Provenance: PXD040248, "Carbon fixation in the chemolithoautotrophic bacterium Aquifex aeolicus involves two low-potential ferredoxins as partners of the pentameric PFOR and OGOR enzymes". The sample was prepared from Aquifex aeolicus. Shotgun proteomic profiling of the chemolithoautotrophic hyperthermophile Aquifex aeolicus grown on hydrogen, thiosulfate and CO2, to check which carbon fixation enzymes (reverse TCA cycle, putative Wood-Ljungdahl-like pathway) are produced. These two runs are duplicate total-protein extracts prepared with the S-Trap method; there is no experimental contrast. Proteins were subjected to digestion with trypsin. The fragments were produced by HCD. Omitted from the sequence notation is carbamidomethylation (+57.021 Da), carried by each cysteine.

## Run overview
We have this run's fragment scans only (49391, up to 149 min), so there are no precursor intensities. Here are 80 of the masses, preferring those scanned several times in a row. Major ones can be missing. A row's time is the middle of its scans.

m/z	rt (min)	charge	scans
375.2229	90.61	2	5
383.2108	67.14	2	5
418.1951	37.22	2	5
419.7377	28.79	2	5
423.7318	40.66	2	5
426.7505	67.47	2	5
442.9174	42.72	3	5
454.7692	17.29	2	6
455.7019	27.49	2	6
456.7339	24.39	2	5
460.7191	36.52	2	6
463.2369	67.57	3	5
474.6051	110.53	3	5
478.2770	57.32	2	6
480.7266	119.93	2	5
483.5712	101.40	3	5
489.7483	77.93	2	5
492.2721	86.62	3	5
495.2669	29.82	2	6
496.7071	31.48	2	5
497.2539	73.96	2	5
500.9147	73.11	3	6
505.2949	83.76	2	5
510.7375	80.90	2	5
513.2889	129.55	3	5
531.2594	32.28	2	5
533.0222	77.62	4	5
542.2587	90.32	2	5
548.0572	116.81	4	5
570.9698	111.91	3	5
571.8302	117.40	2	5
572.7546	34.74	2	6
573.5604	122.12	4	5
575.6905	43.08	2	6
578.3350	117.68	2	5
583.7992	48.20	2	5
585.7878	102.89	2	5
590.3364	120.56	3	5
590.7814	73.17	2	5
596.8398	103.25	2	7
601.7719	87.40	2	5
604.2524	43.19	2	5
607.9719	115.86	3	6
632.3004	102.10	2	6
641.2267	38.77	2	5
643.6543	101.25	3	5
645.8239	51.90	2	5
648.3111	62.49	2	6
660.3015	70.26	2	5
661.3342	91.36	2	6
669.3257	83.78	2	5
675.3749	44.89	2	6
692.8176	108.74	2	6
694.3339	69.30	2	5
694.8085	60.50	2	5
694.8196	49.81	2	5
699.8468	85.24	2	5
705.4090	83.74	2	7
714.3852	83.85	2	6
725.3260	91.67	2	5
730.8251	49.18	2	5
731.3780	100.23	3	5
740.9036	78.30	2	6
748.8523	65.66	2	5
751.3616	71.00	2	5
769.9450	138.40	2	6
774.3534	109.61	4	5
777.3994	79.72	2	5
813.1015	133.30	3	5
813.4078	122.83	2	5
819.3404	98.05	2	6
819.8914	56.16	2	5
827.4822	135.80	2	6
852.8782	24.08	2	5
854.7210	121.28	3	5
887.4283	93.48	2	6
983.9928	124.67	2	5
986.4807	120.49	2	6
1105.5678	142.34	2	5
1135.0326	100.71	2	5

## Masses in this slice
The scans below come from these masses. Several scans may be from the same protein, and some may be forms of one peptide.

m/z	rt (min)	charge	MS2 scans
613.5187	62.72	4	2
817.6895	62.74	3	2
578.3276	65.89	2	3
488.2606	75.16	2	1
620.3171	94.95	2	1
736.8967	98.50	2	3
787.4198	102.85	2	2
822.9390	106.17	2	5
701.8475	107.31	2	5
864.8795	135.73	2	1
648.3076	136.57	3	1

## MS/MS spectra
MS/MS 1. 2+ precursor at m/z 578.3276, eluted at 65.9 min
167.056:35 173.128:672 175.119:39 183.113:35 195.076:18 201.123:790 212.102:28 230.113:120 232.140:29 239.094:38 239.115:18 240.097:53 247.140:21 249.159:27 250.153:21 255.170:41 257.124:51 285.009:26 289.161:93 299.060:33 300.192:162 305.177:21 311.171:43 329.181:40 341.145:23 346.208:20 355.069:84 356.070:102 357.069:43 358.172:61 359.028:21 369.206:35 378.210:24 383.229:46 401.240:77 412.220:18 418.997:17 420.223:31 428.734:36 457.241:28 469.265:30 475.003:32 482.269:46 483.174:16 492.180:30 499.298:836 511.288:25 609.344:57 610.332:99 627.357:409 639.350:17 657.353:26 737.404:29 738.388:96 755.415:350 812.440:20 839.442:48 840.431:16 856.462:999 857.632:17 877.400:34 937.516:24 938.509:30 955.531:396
Peaks accounted for: y(1) 175.12, y(2) 232.14, y(3) 289.16, y(5) 499.30, y(5)++ 250.15, y(6) 627.36, y(7) 755.42, y(7)++ 378.21, y(8) 856.46, y(8)++ 428.73, y(9) 955.53, b(2) 201.12, b(3) 300.19, b(4) 401.24, b(6) 657.35, y(5)-NH3 482.27, y(6)-NH3 610.33, y(7)-NH3 738.39, y(8)-NH3 839.44, y(8)-NH3++ 420.22, y(9)-H2O 937.52, y(9)-NH3 938.51, y(9)-H2O++ 469.27, b(2)-H2O 183.11, b(4)-H2O 383.23, b(5)-H2O 511.29, b(6)-H2O 639.35, a(2) 173.13, int(TQ-H2O) 212.10, int(TQ) 230.11, int(QQ) 257.12, int(VTQ-H2O) 311.17, int(VTQ) 329.18, int(TQQ) 358.17, int(VTQQ) 457.24
Likeliest peptide: SLVTQQPLGGR (0.99)
Source protein: DNA-directed RNA polymerase subunit beta (rpoB, O67762)

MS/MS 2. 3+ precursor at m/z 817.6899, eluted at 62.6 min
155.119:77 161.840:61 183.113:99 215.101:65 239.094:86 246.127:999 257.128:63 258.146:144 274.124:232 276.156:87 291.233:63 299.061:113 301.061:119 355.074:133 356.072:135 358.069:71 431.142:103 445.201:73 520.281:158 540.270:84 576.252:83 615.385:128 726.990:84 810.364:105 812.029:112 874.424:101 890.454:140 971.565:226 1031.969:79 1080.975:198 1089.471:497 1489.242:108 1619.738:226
Peaks accounted for: y(2) 276.16, y(7) 890.45, y(13) 1619.74, y(13)++ 810.36, y(14)++ 874.42, y(17)++ 1031.97, y(18)++ 1089.47, b(2) 274.12, y(2)-H2O 258.15, y(18)-NH3++ 1080.98, a(2) 246.13, precursor-NH3+++ 812.03, int(N(deam)GEE) 431.14
Likeliest peptide: CLN(deam)GEEKPCDEVEVKEEEEK (0.85)
Source protein: DNA-directed RNA polymerase subunit beta (rpoB, O67762)

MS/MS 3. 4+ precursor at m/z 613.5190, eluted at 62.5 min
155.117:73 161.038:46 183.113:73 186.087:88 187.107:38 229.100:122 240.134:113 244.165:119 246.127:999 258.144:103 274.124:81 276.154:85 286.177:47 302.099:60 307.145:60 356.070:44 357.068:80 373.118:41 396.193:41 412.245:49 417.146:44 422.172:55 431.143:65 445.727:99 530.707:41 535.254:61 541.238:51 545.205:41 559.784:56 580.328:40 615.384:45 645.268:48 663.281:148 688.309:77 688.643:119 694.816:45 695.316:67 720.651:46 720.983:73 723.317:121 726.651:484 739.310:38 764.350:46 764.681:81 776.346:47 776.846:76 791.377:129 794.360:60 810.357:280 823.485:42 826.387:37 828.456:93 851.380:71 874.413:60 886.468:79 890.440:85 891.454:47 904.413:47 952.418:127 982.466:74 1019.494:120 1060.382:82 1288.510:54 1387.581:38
Same neutral mass as scan 2, at another charge and at about the same time. Shared peaks include that scan's b(2), y(2), y(7), y(13)++ and y(14)++.
Peaks accounted for: y(2) 276.15, y(5) 663.28, y(6) 791.38, y(6)++ 396.19, y(7) 890.44, y(7)++ 445.73, y(8) 1019.49, y(9)++ 559.78, y(13)++ 810.36, y(14)++ 874.41, y(17)+++ 688.31, y(18)+++ 726.65, y(19)+++ 764.35, b(2) 274.12, y(2)-H2O 258.14, y(5)-H2O 645.27, a(2) 246.13, int(N(deam)GE) 302.10, int(PCD) 373.12, int(N(deam)GEE) 431.14, y(17)+++ 13C 688.64, y(19)+++ 13C 764.68
Likeliest peptide: CLN(deam)GEEKPCDEVEVKEEEEK (0.90)
Source protein: DNA-directed RNA polymerase subunit beta (rpoB, O67762)

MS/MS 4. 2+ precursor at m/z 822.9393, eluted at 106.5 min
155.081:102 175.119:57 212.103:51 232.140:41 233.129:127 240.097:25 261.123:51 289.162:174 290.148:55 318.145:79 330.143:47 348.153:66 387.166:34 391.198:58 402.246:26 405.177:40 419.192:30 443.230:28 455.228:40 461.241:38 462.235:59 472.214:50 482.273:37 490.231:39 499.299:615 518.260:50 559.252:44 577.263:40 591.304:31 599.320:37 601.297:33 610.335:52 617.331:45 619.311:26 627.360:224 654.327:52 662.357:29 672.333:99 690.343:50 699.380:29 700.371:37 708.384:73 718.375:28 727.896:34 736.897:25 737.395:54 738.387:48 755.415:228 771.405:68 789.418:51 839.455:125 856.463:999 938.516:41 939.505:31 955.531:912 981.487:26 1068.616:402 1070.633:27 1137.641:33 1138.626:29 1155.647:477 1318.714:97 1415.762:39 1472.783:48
Compared with scan 1, this peptide measures about 489.22 Da heavier. Shared peaks include scan 1's y(1), y(2), y(3), y(5), y(6), y(7), y(8) and y(9). Moved by the same mass: that scan's b(2) to 690.34 (b(7) here), b(3) to 789.42 (b(8) here).
Peaks accounted for: y(1) 175.12, y(2) 232.14, y(3) 289.16, y(4) 402.25, y(5) 499.30, y(6) 627.36, y(7) 755.42, y(8) 856.46, y(9) 955.53, y(10) 1068.62, y(11) 1155.65, y(12) 1318.71, y(13) 1415.76, y(13)++ 708.38, y(14) 1472.78, y(14)++ 736.90, b(5) 490.23, b(6) 577.26, b(7) 690.34, b(8) 789.42, y(5)-NH3 482.27, y(6)-NH3 610.34, y(7)-NH3 738.39, y(11)-H2O 1137.64, y(11)-NH3 1138.63, y(13)-H2O++ 699.38, y(14)-H2O++ 727.90, b(2)-H2O 155.08, b(3)-H2O 212.10, b(5)-H2O 472.21, b(6)-H2O 559.25, b(7)-H2O 672.33, b(8)-H2O 771.41, a(5) 462.24, int(PY-CO) 233.13, int(PY) 261.12, int(GPY) 318.15, int(PYS-H2O) 330.14, int(PYS) 348.15, int(GPYS) 405.18, int(TGPY) 419.19, int(TQQP) 455.23, int(PYSL) 461.24
Likeliest peptide: ATGPYSLVTQQPLGGR (0.99)
Source protein: DNA-directed RNA polymerase subunit beta (rpoB, O67762)

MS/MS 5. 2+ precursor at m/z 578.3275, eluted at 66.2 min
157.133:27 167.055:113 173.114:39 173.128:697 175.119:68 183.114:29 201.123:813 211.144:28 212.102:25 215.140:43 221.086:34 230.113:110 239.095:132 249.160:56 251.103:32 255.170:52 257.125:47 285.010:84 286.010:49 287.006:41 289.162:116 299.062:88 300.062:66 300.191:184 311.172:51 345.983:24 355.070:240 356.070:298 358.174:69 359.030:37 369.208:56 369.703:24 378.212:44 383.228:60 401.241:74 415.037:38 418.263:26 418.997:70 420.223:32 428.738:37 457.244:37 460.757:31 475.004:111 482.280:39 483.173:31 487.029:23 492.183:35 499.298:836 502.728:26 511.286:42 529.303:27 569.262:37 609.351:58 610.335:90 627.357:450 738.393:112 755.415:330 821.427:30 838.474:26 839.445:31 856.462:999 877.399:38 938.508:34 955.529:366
The same precursor as scan 1 and at about the same time. Recurring here: that scan's y(3), y(5), y(6), y(7), y(7)++, y(8), y(8)++ and y(9).
Peaks accounted for: y(1) 175.12, y(3) 289.16, y(5) 499.30, y(6) 627.36, y(7) 755.42, y(7)++ 378.21, y(8) 856.46, y(8)++ 428.74, y(9) 955.53, b(2) 201.12, b(3) 300.19, b(4) 401.24, b(5) 529.30, y(6)-NH3 610.34, y(7)-NH3 738.39, y(8)-NH3++ 420.22, y(9)-NH3 938.51, b(2)-H2O 183.11, b(4)-H2O 383.23, b(5)-H2O 511.29, a(2) 173.13, int(PL) 211.14, int(TQ-H2O) 212.10, int(TQ) 230.11, int(QQ) 257.13, int(TQQ) 358.17
Likeliest peptide: SLVTQQPLGGR (0.99)
Source protein: DNA-directed RNA polymerase subunit beta (rpoB, O67762)

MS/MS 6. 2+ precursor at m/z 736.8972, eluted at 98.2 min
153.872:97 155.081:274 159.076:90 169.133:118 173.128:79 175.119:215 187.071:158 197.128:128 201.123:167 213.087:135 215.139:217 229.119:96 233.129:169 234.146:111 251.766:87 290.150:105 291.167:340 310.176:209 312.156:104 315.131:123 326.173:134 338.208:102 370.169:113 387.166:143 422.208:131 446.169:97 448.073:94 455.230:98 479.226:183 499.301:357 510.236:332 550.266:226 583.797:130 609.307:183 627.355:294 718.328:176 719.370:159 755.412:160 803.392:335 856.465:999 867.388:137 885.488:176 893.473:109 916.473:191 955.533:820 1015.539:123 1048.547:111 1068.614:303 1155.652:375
Relative to scan 4, the neutral mass is about 172.08 Da lighter. Recurring here: that scan's y(1), y(5), y(6), y(7), y(8), y(9), y(10) and y(11).
Peaks accounted for: y(1) 175.12, y(5) 499.30, y(6) 627.36, y(7) 755.41, y(8) 856.47, y(9) 955.53, y(10) 1068.61, y(11) 1155.65, b(2) 155.08, b(4)-H2O 387.17, a(3) 290.15, int(SL-CO) 173.13, int(SL) 201.12
Likeliest peptide: GPYSLVTQQPLGGR (0.99)
Source protein: DNA-directed RNA polymerase subunit beta (rpoB, O67762)

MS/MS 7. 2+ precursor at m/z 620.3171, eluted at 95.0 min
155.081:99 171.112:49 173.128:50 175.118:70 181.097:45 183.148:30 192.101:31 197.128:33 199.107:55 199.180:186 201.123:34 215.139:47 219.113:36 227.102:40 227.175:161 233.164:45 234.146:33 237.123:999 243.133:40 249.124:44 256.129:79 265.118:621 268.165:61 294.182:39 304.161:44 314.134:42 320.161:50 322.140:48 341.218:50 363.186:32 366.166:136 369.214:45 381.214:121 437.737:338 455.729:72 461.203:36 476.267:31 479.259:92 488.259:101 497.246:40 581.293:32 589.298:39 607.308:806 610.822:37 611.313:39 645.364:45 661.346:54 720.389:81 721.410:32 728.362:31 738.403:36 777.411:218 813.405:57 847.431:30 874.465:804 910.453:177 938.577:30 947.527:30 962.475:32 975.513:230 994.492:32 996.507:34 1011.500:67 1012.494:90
Peaks accounted for: y(2) 294.18, y(3) 381.21, y(5) 607.31, y(5)++ 304.16, y(6) 720.39, y(7) 777.41, y(8) 874.47, y(8)++ 437.74, y(9) 975.51, y(9)++ 488.26, b(2) 265.12, b(3) 366.17, y(5)-H2O 589.30, y(9)-H2O++ 479.26, a(2) 237.12, precursor-H2O++ 611.31, int(PG) 155.08, int(GI) 171.11, int(TP-H2O) 181.10, int(TP) 199.11, int(PE) 227.10, int(TPG) 256.13, int(PGI) 268.17, int(PES) 314.13, int(TPGI) 369.21, int(PESF) 461.20, int(PGIPES) 581.29
Likeliest peptide: TYTPGIPESFK (0.99)
Source protein: DNA-directed RNA polymerase subunit beta (rpoB, O67762)

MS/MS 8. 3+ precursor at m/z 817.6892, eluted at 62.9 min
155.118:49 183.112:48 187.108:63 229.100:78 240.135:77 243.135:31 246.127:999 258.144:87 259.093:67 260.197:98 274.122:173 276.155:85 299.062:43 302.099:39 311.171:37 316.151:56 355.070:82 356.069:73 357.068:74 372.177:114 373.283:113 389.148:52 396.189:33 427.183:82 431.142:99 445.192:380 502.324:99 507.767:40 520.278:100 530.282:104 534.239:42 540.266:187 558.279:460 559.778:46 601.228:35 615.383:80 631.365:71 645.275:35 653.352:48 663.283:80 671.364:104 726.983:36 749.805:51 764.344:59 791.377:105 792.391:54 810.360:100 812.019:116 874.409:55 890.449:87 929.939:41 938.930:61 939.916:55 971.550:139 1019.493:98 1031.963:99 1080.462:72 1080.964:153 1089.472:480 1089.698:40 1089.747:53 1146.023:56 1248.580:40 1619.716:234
The same neutral mass as scan 3, in a different charge state and at about the same time. The peaks in common include that scan's y(6), y(6)++, y(7), y(8), y(9)++, y(13)++, y(14)++ and y(19)+++.
Peaks accounted for: y(2) 276.16, y(4) 534.24, y(5) 663.28, y(6) 791.38, y(6)++ 396.19, y(7) 890.45, y(8) 1019.49, y(9)++ 559.78, y(13) 1619.72, y(13)++ 810.36, y(14)++ 874.41, y(15)++ 938.93, y(17)++ 1031.96, y(18)++ 1089.47, y(19)++ 1146.02, y(19)+++ 764.34, b(2) 274.12, b(3) 389.15, y(2)-H2O 258.14, y(5)-H2O 645.28, y(15)-H2O++ 929.94, y(18)-H2O++ 1080.46, y(18)-NH3++ 1080.96, a(2) 246.13, precursor-NH3+++ 812.02, int(EE) 259.09, int(N(deam)GE) 302.10, int(N(deam)GEE) 431.14, int(PCDEV) 601.23
Likeliest peptide: CLN(deam)GEEKPCDEVEVKEEEEK (0.99)
Source protein: DNA-directed RNA polymerase subunit beta (rpoB, O67762)

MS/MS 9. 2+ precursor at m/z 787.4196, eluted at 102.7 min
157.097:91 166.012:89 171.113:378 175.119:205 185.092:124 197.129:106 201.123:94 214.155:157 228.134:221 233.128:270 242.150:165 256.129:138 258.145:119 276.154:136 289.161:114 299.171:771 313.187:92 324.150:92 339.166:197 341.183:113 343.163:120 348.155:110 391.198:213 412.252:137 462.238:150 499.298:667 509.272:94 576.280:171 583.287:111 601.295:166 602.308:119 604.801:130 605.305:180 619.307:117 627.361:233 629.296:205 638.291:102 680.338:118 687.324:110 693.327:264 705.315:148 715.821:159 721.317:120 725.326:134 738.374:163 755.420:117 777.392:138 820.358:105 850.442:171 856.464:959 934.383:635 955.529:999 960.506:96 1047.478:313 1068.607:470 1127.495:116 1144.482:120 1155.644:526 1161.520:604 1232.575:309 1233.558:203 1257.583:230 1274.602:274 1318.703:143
Against scan 4, this peptide measures about 71.04 Da lighter. The peaks in common include that scan's y(5), y(6), y(7), y(8), y(9), y(10), y(11) and y(12). Shifted by that mass: scan 4's b(7) to 619.31 (b(6) here).
Peaks accounted for: y(1) 175.12, y(3) 289.16, y(5) 499.30, y(6) 627.36, y(7) 755.42, y(8) 856.46, y(9) 955.53, y(10) 1068.61, y(11) 1155.64, y(12) 1318.70, b(3) 256.13, b(6) 619.31, b(6)-H2O 601.30, a(3) 228.13, int(PYS) 348.16
Likeliest peptide: TGPYSLVTQQPLGGR (0.99)
Source protein: DNA-directed RNA polymerase subunit beta (rpoB, O67762)

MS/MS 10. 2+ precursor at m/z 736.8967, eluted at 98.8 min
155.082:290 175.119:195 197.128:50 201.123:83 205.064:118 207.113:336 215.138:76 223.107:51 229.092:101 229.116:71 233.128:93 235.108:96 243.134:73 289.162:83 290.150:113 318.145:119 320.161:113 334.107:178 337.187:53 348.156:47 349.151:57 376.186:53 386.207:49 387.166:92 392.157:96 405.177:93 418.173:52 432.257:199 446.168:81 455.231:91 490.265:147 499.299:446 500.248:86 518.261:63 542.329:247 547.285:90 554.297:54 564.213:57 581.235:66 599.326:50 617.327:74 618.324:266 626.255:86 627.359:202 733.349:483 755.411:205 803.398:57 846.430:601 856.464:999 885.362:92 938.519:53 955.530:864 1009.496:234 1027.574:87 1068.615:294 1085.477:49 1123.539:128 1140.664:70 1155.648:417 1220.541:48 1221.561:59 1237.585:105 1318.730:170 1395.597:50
The same precursor as scan 6. Recurring here: scan 6's y(1), y(5), y(6), y(7), y(8), y(9), y(10) and y(11).
Peaks accounted for: y(1) 175.12, y(3) 289.16, y(5) 499.30, y(6) 627.36, y(7) 755.41, y(8) 856.46, y(9) 955.53, y(10) 1068.62, y(11) 1155.65, b(2) 155.08, b(3) 318.15, b(4) 405.18, b(5) 518.26, b(6) 617.33, b(8) 846.43, b(4)-H2O 387.17, b(5)-H2O 500.25, a(3) 290.15, a(5) 490.27, int(SL) 201.12, int(PYS) 348.16
Likeliest peptide: GPYSLVTQQPLGGR (0.99)
Source protein: DNA-directed RNA polymerase subunit beta (rpoB, O67762)

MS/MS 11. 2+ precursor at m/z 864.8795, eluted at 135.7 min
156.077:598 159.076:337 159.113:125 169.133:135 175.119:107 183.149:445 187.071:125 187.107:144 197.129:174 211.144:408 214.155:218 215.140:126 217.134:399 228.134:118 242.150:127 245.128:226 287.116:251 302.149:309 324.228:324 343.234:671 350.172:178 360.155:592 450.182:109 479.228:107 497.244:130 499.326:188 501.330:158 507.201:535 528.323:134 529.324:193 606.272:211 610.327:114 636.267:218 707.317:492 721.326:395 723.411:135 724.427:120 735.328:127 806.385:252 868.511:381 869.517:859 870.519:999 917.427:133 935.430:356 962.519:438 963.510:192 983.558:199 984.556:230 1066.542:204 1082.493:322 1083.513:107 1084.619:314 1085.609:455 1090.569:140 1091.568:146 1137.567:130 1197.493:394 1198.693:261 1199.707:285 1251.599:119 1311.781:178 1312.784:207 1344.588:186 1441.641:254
Peaks accounted for: y(1) 156.08, y(2) 287.12, y(3) 450.18, y(4) 507.20, y(5) 606.27, y(6) 707.32, y(7) 806.39, y(8) 935.43, y(9) 1082.49, y(11) 1344.59, y(12) 1441.64, y(12)++ 721.33, b(2) 159.08, y(8)-H2O 917.43, int(PFD) 360.16, int(PFDFE) 636.27
Likeliest peptide: TGEPFDFEVTVGYMH (0.99)
Source protein: DNA-directed RNA polymerase subunit beta (rpoB, O67762)

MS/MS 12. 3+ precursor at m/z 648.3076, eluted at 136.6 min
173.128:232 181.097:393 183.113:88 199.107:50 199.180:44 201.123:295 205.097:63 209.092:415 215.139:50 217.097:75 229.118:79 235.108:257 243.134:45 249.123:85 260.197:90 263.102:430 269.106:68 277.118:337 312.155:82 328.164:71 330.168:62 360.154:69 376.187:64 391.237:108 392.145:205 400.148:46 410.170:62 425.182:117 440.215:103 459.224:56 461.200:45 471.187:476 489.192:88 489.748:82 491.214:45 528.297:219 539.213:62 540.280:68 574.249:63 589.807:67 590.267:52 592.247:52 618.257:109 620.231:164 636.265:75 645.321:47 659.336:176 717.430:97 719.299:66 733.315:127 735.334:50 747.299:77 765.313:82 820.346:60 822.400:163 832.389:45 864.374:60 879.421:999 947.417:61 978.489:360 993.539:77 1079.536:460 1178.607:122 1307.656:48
Peaks accounted for: y(2) 260.20, y(3) 391.24, y(4) 528.30, y(5) 659.34, y(6) 822.40, y(7) 879.42, y(7)++ 440.22, y(8) 978.49, y(8)++ 489.75, y(9) 1079.54, y(10) 1178.61, y(10)++ 589.81, y(11) 1307.66, b(5) 636.27, b(6) 765.31, b(7) 864.37, y(11)-H2O++ 645.32, b(2)-H2O 209.09, b(4)-H2O 471.19, b(5)-H2O 618.26, b(6)-H2O 747.30, b(8)-H2O 947.42, a(2) 199.11, int(VT-CO) 173.13, int(VT-H2O) 183.11, int(VT) 201.12, int(EV) 229.12, int(FD-CO) 235.11, int(FE-CO) 249.12, int(FD) 263.10, int(MH) 269.11, int(FE) 277.12, int(EVT-H2O) 312.16, int(EVT) 330.17, int(PFD) 360.15, int(FEV) 376.19, int(DFE) 392.15, int(MHM) 400.15, int(FDF) 410.17, int(GYMH) 489.19, int(DFEV) 491.21, int(FDFE) 539.21, int(PFDFEV) 735.33
Likeliest peptide: EPFDFEVTVGYMHMLK (0.99)
Source protein: DNA-directed RNA polymerase subunit beta (rpoB, O67762)

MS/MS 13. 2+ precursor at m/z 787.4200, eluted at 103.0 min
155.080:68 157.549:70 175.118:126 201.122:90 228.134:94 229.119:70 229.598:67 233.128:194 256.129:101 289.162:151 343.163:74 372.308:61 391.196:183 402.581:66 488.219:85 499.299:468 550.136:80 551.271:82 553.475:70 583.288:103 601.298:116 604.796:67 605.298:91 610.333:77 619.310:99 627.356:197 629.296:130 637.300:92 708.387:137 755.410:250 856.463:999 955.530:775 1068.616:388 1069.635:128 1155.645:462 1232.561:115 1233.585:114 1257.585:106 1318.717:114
Same precursor as scan 9 and at about the same time. The peaks in common include scan 9's y(5), y(6), y(7), y(8), y(9), y(10), y(11) and y(12).
Peaks accounted for: y(1) 175.12, y(3) 289.16, y(5) 499.30, y(6) 627.36, y(7) 755.41, y(8) 856.46, y(9) 955.53, y(10) 1068.62, y(11) 1155.65, y(12) 1318.72, y(13)++ 708.39, b(3) 256.13, b(6) 619.31, y(6)-NH3 610.33, b(5)-H2O 488.22, b(6)-H2O 601.30, a(3) 228.13, int(GP) 155.08, int(SL) 201.12
Likeliest peptide: TGPYSLVTQQPLGGR (0.99)
Source protein: DNA-directed RNA polymerase subunit beta (rpoB, O67762)

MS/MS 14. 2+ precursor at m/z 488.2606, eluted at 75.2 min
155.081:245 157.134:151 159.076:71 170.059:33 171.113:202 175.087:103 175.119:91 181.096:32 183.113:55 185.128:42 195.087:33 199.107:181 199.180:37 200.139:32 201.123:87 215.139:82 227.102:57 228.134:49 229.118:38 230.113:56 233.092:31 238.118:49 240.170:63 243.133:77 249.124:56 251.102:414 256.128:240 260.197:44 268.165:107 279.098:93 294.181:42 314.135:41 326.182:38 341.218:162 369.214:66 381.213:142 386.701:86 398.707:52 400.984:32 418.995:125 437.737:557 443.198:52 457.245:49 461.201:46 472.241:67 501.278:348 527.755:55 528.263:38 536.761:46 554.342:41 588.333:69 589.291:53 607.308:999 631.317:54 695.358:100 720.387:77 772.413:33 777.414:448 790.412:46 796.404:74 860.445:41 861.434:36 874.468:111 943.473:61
Against scan 7, this peptide measures about 264.11 Da lighter. The peaks in common include that scan's y(2), y(3), y(5), y(6), y(7), y(8) and y(8)++.
Peaks accounted for: y(2) 294.18, y(3) 381.21, y(5) 607.31, y(6) 720.39, y(7) 777.41, y(8) 874.47, y(8)++ 437.74, b(2) 199.11, b(3) 256.13, b(4) 369.21, b(2)-H2O 181.10, b(3)-H2O 238.12, a(2) 171.11, a(3) 228.13, a(4) 341.22, int(PG) 155.08, int(PE) 227.10, int(PGI) 268.17, int(PES) 314.14, int(PESF) 461.20
Likeliest peptide: TPGIPESFK (0.99)
Source protein: DNA-directed RNA polymerase subunit beta (rpoB, O67762)

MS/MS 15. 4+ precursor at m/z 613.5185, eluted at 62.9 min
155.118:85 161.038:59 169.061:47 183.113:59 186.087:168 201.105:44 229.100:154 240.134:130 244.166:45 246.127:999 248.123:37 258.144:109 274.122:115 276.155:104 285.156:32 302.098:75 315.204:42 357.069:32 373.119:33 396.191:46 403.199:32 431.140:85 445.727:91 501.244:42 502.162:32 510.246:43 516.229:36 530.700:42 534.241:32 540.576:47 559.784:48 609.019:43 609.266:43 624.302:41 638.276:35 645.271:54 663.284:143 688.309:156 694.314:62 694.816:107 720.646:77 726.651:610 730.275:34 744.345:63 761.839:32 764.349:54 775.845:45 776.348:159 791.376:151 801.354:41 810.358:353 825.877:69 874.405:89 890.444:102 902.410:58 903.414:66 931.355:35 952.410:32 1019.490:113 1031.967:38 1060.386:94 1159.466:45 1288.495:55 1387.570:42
Same neutral mass as scan 8, in a different charge state and at about the same time. Recurring here: that scan's y(6)++, y(7), y(8), y(9)++, y(13)++, y(14)++, y(17)++ and y(19)+++.
Peaks accounted for: y(2) 276.16, y(4) 534.24, y(5) 663.28, y(6) 791.38, y(6)++ 396.19, y(7) 890.44, y(7)++ 445.73, y(8) 1019.49, y(8)++ 510.25, y(9)++ 559.78, y(10)++ 624.30, y(12)++ 761.84, y(13)++ 810.36, y(13)+++ 540.58, y(14)++ 874.41, y(17)++ 1031.97, y(17)+++ 688.31, y(18)+++ 726.65, y(19)+++ 764.35, b(2) 274.12, y(2)-H2O 258.14, y(4)-H2O 516.23, y(5)-H2O 645.27, y(8)-H2O++ 501.24, y(13)-H2O++ 801.35, a(2) 246.13, precursor-H2O++++ 609.02, precursor-NH3++++ 609.27, int(N(deam)GE) 302.10, int(PCD) 373.12, int(N(deam)GEE) 431.14, int(PCDE) 502.16, int(PCDEVE) 730.28
Likeliest peptide: CLN(deam)GEEKPCDEVEVKEEEEK (0.95)
Source protein: DNA-directed RNA polymerase subunit beta (rpoB, O67762)

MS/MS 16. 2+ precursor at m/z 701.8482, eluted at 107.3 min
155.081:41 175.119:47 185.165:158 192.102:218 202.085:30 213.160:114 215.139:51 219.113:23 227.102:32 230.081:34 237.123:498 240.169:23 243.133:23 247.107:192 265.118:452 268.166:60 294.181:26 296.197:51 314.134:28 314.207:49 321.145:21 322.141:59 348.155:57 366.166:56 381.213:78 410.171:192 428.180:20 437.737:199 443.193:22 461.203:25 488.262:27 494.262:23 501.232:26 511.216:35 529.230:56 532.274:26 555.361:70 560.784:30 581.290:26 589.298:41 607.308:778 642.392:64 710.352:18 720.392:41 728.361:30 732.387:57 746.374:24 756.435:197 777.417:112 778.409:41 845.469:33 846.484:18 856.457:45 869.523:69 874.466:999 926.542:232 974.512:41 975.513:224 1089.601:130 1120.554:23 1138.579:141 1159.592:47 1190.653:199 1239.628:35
Against scan 7, this peptide measures about 163.06 Da heavier. Shared peaks include that scan's y(3), y(5), y(6), y(7), y(8), y(8)++, y(9) and y(9)++. Shifted by that mass: that scan's b(2) to 428.18 (b(3) here), b(3) to 529.23 (b(4) here).
Peaks accounted for: y(2) 294.18, y(3) 381.21, y(5) 607.31, y(6) 720.39, y(7) 777.42, y(8) 874.47, y(8)++ 437.74, y(9) 975.51, y(9)++ 488.26, y(10) 1138.58, y(11) 1239.63, b(2) 265.12, b(3) 428.18, b(4) 529.23, y(5)-H2O 589.30, y(8)-H2O 856.46, y(10)-H2O++ 560.78, b(2)-H2O 247.11, b(3)-H2O 410.17, b(4)-H2O 511.22, a(2) 237.12, a(4) 501.23, int(PG) 155.08, int(PE) 227.10, int(PGI) 268.17, int(PES) 314.13, int(TYT-H2O) 348.16, int(TYT) 366.17, int(PESF) 461.20, int(PGIPE) 494.26, int(PGIPES) 581.29
Likeliest peptide: YTYTPGIPESFK (0.99)
Source protein: DNA-directed RNA polymerase subunit beta (rpoB, O67762)

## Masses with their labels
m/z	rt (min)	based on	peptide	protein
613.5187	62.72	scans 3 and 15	CLN(deam)GEEKPCDEVEVKEEEEK	rpoB
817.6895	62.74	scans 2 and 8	CLN(deam)GEEKPCDEVEVKEEEEK	rpoB
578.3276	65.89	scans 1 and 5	SLVTQQPLGGR	rpoB
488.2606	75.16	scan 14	TPGIPESFK	rpoB
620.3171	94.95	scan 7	TYTPGIPESFK	rpoB
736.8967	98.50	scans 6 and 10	GPYSLVTQQPLGGR	rpoB
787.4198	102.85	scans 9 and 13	TGPYSLVTQQPLGGR	rpoB
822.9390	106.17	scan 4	ATGPYSLVTQQPLGGR	rpoB
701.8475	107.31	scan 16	YTYTPGIPESFK	rpoB
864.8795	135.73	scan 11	TGEPFDFEVTVGYMH	rpoB
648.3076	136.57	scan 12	EPFDFEVTVGYMHMLK	rpoB

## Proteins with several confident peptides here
- Scans 1, 2, 3, 4, 5, 6, 7, 8, 9, 10, 11, 12, 13, 14, 15 and 16: 10 peptides of DNA-directed RNA polymerase subunit beta (rpoB, O67762). These scans cover residues 1327-1344, 1357-1372, 1423-1434 and 1449-1468 of its 1468 residues.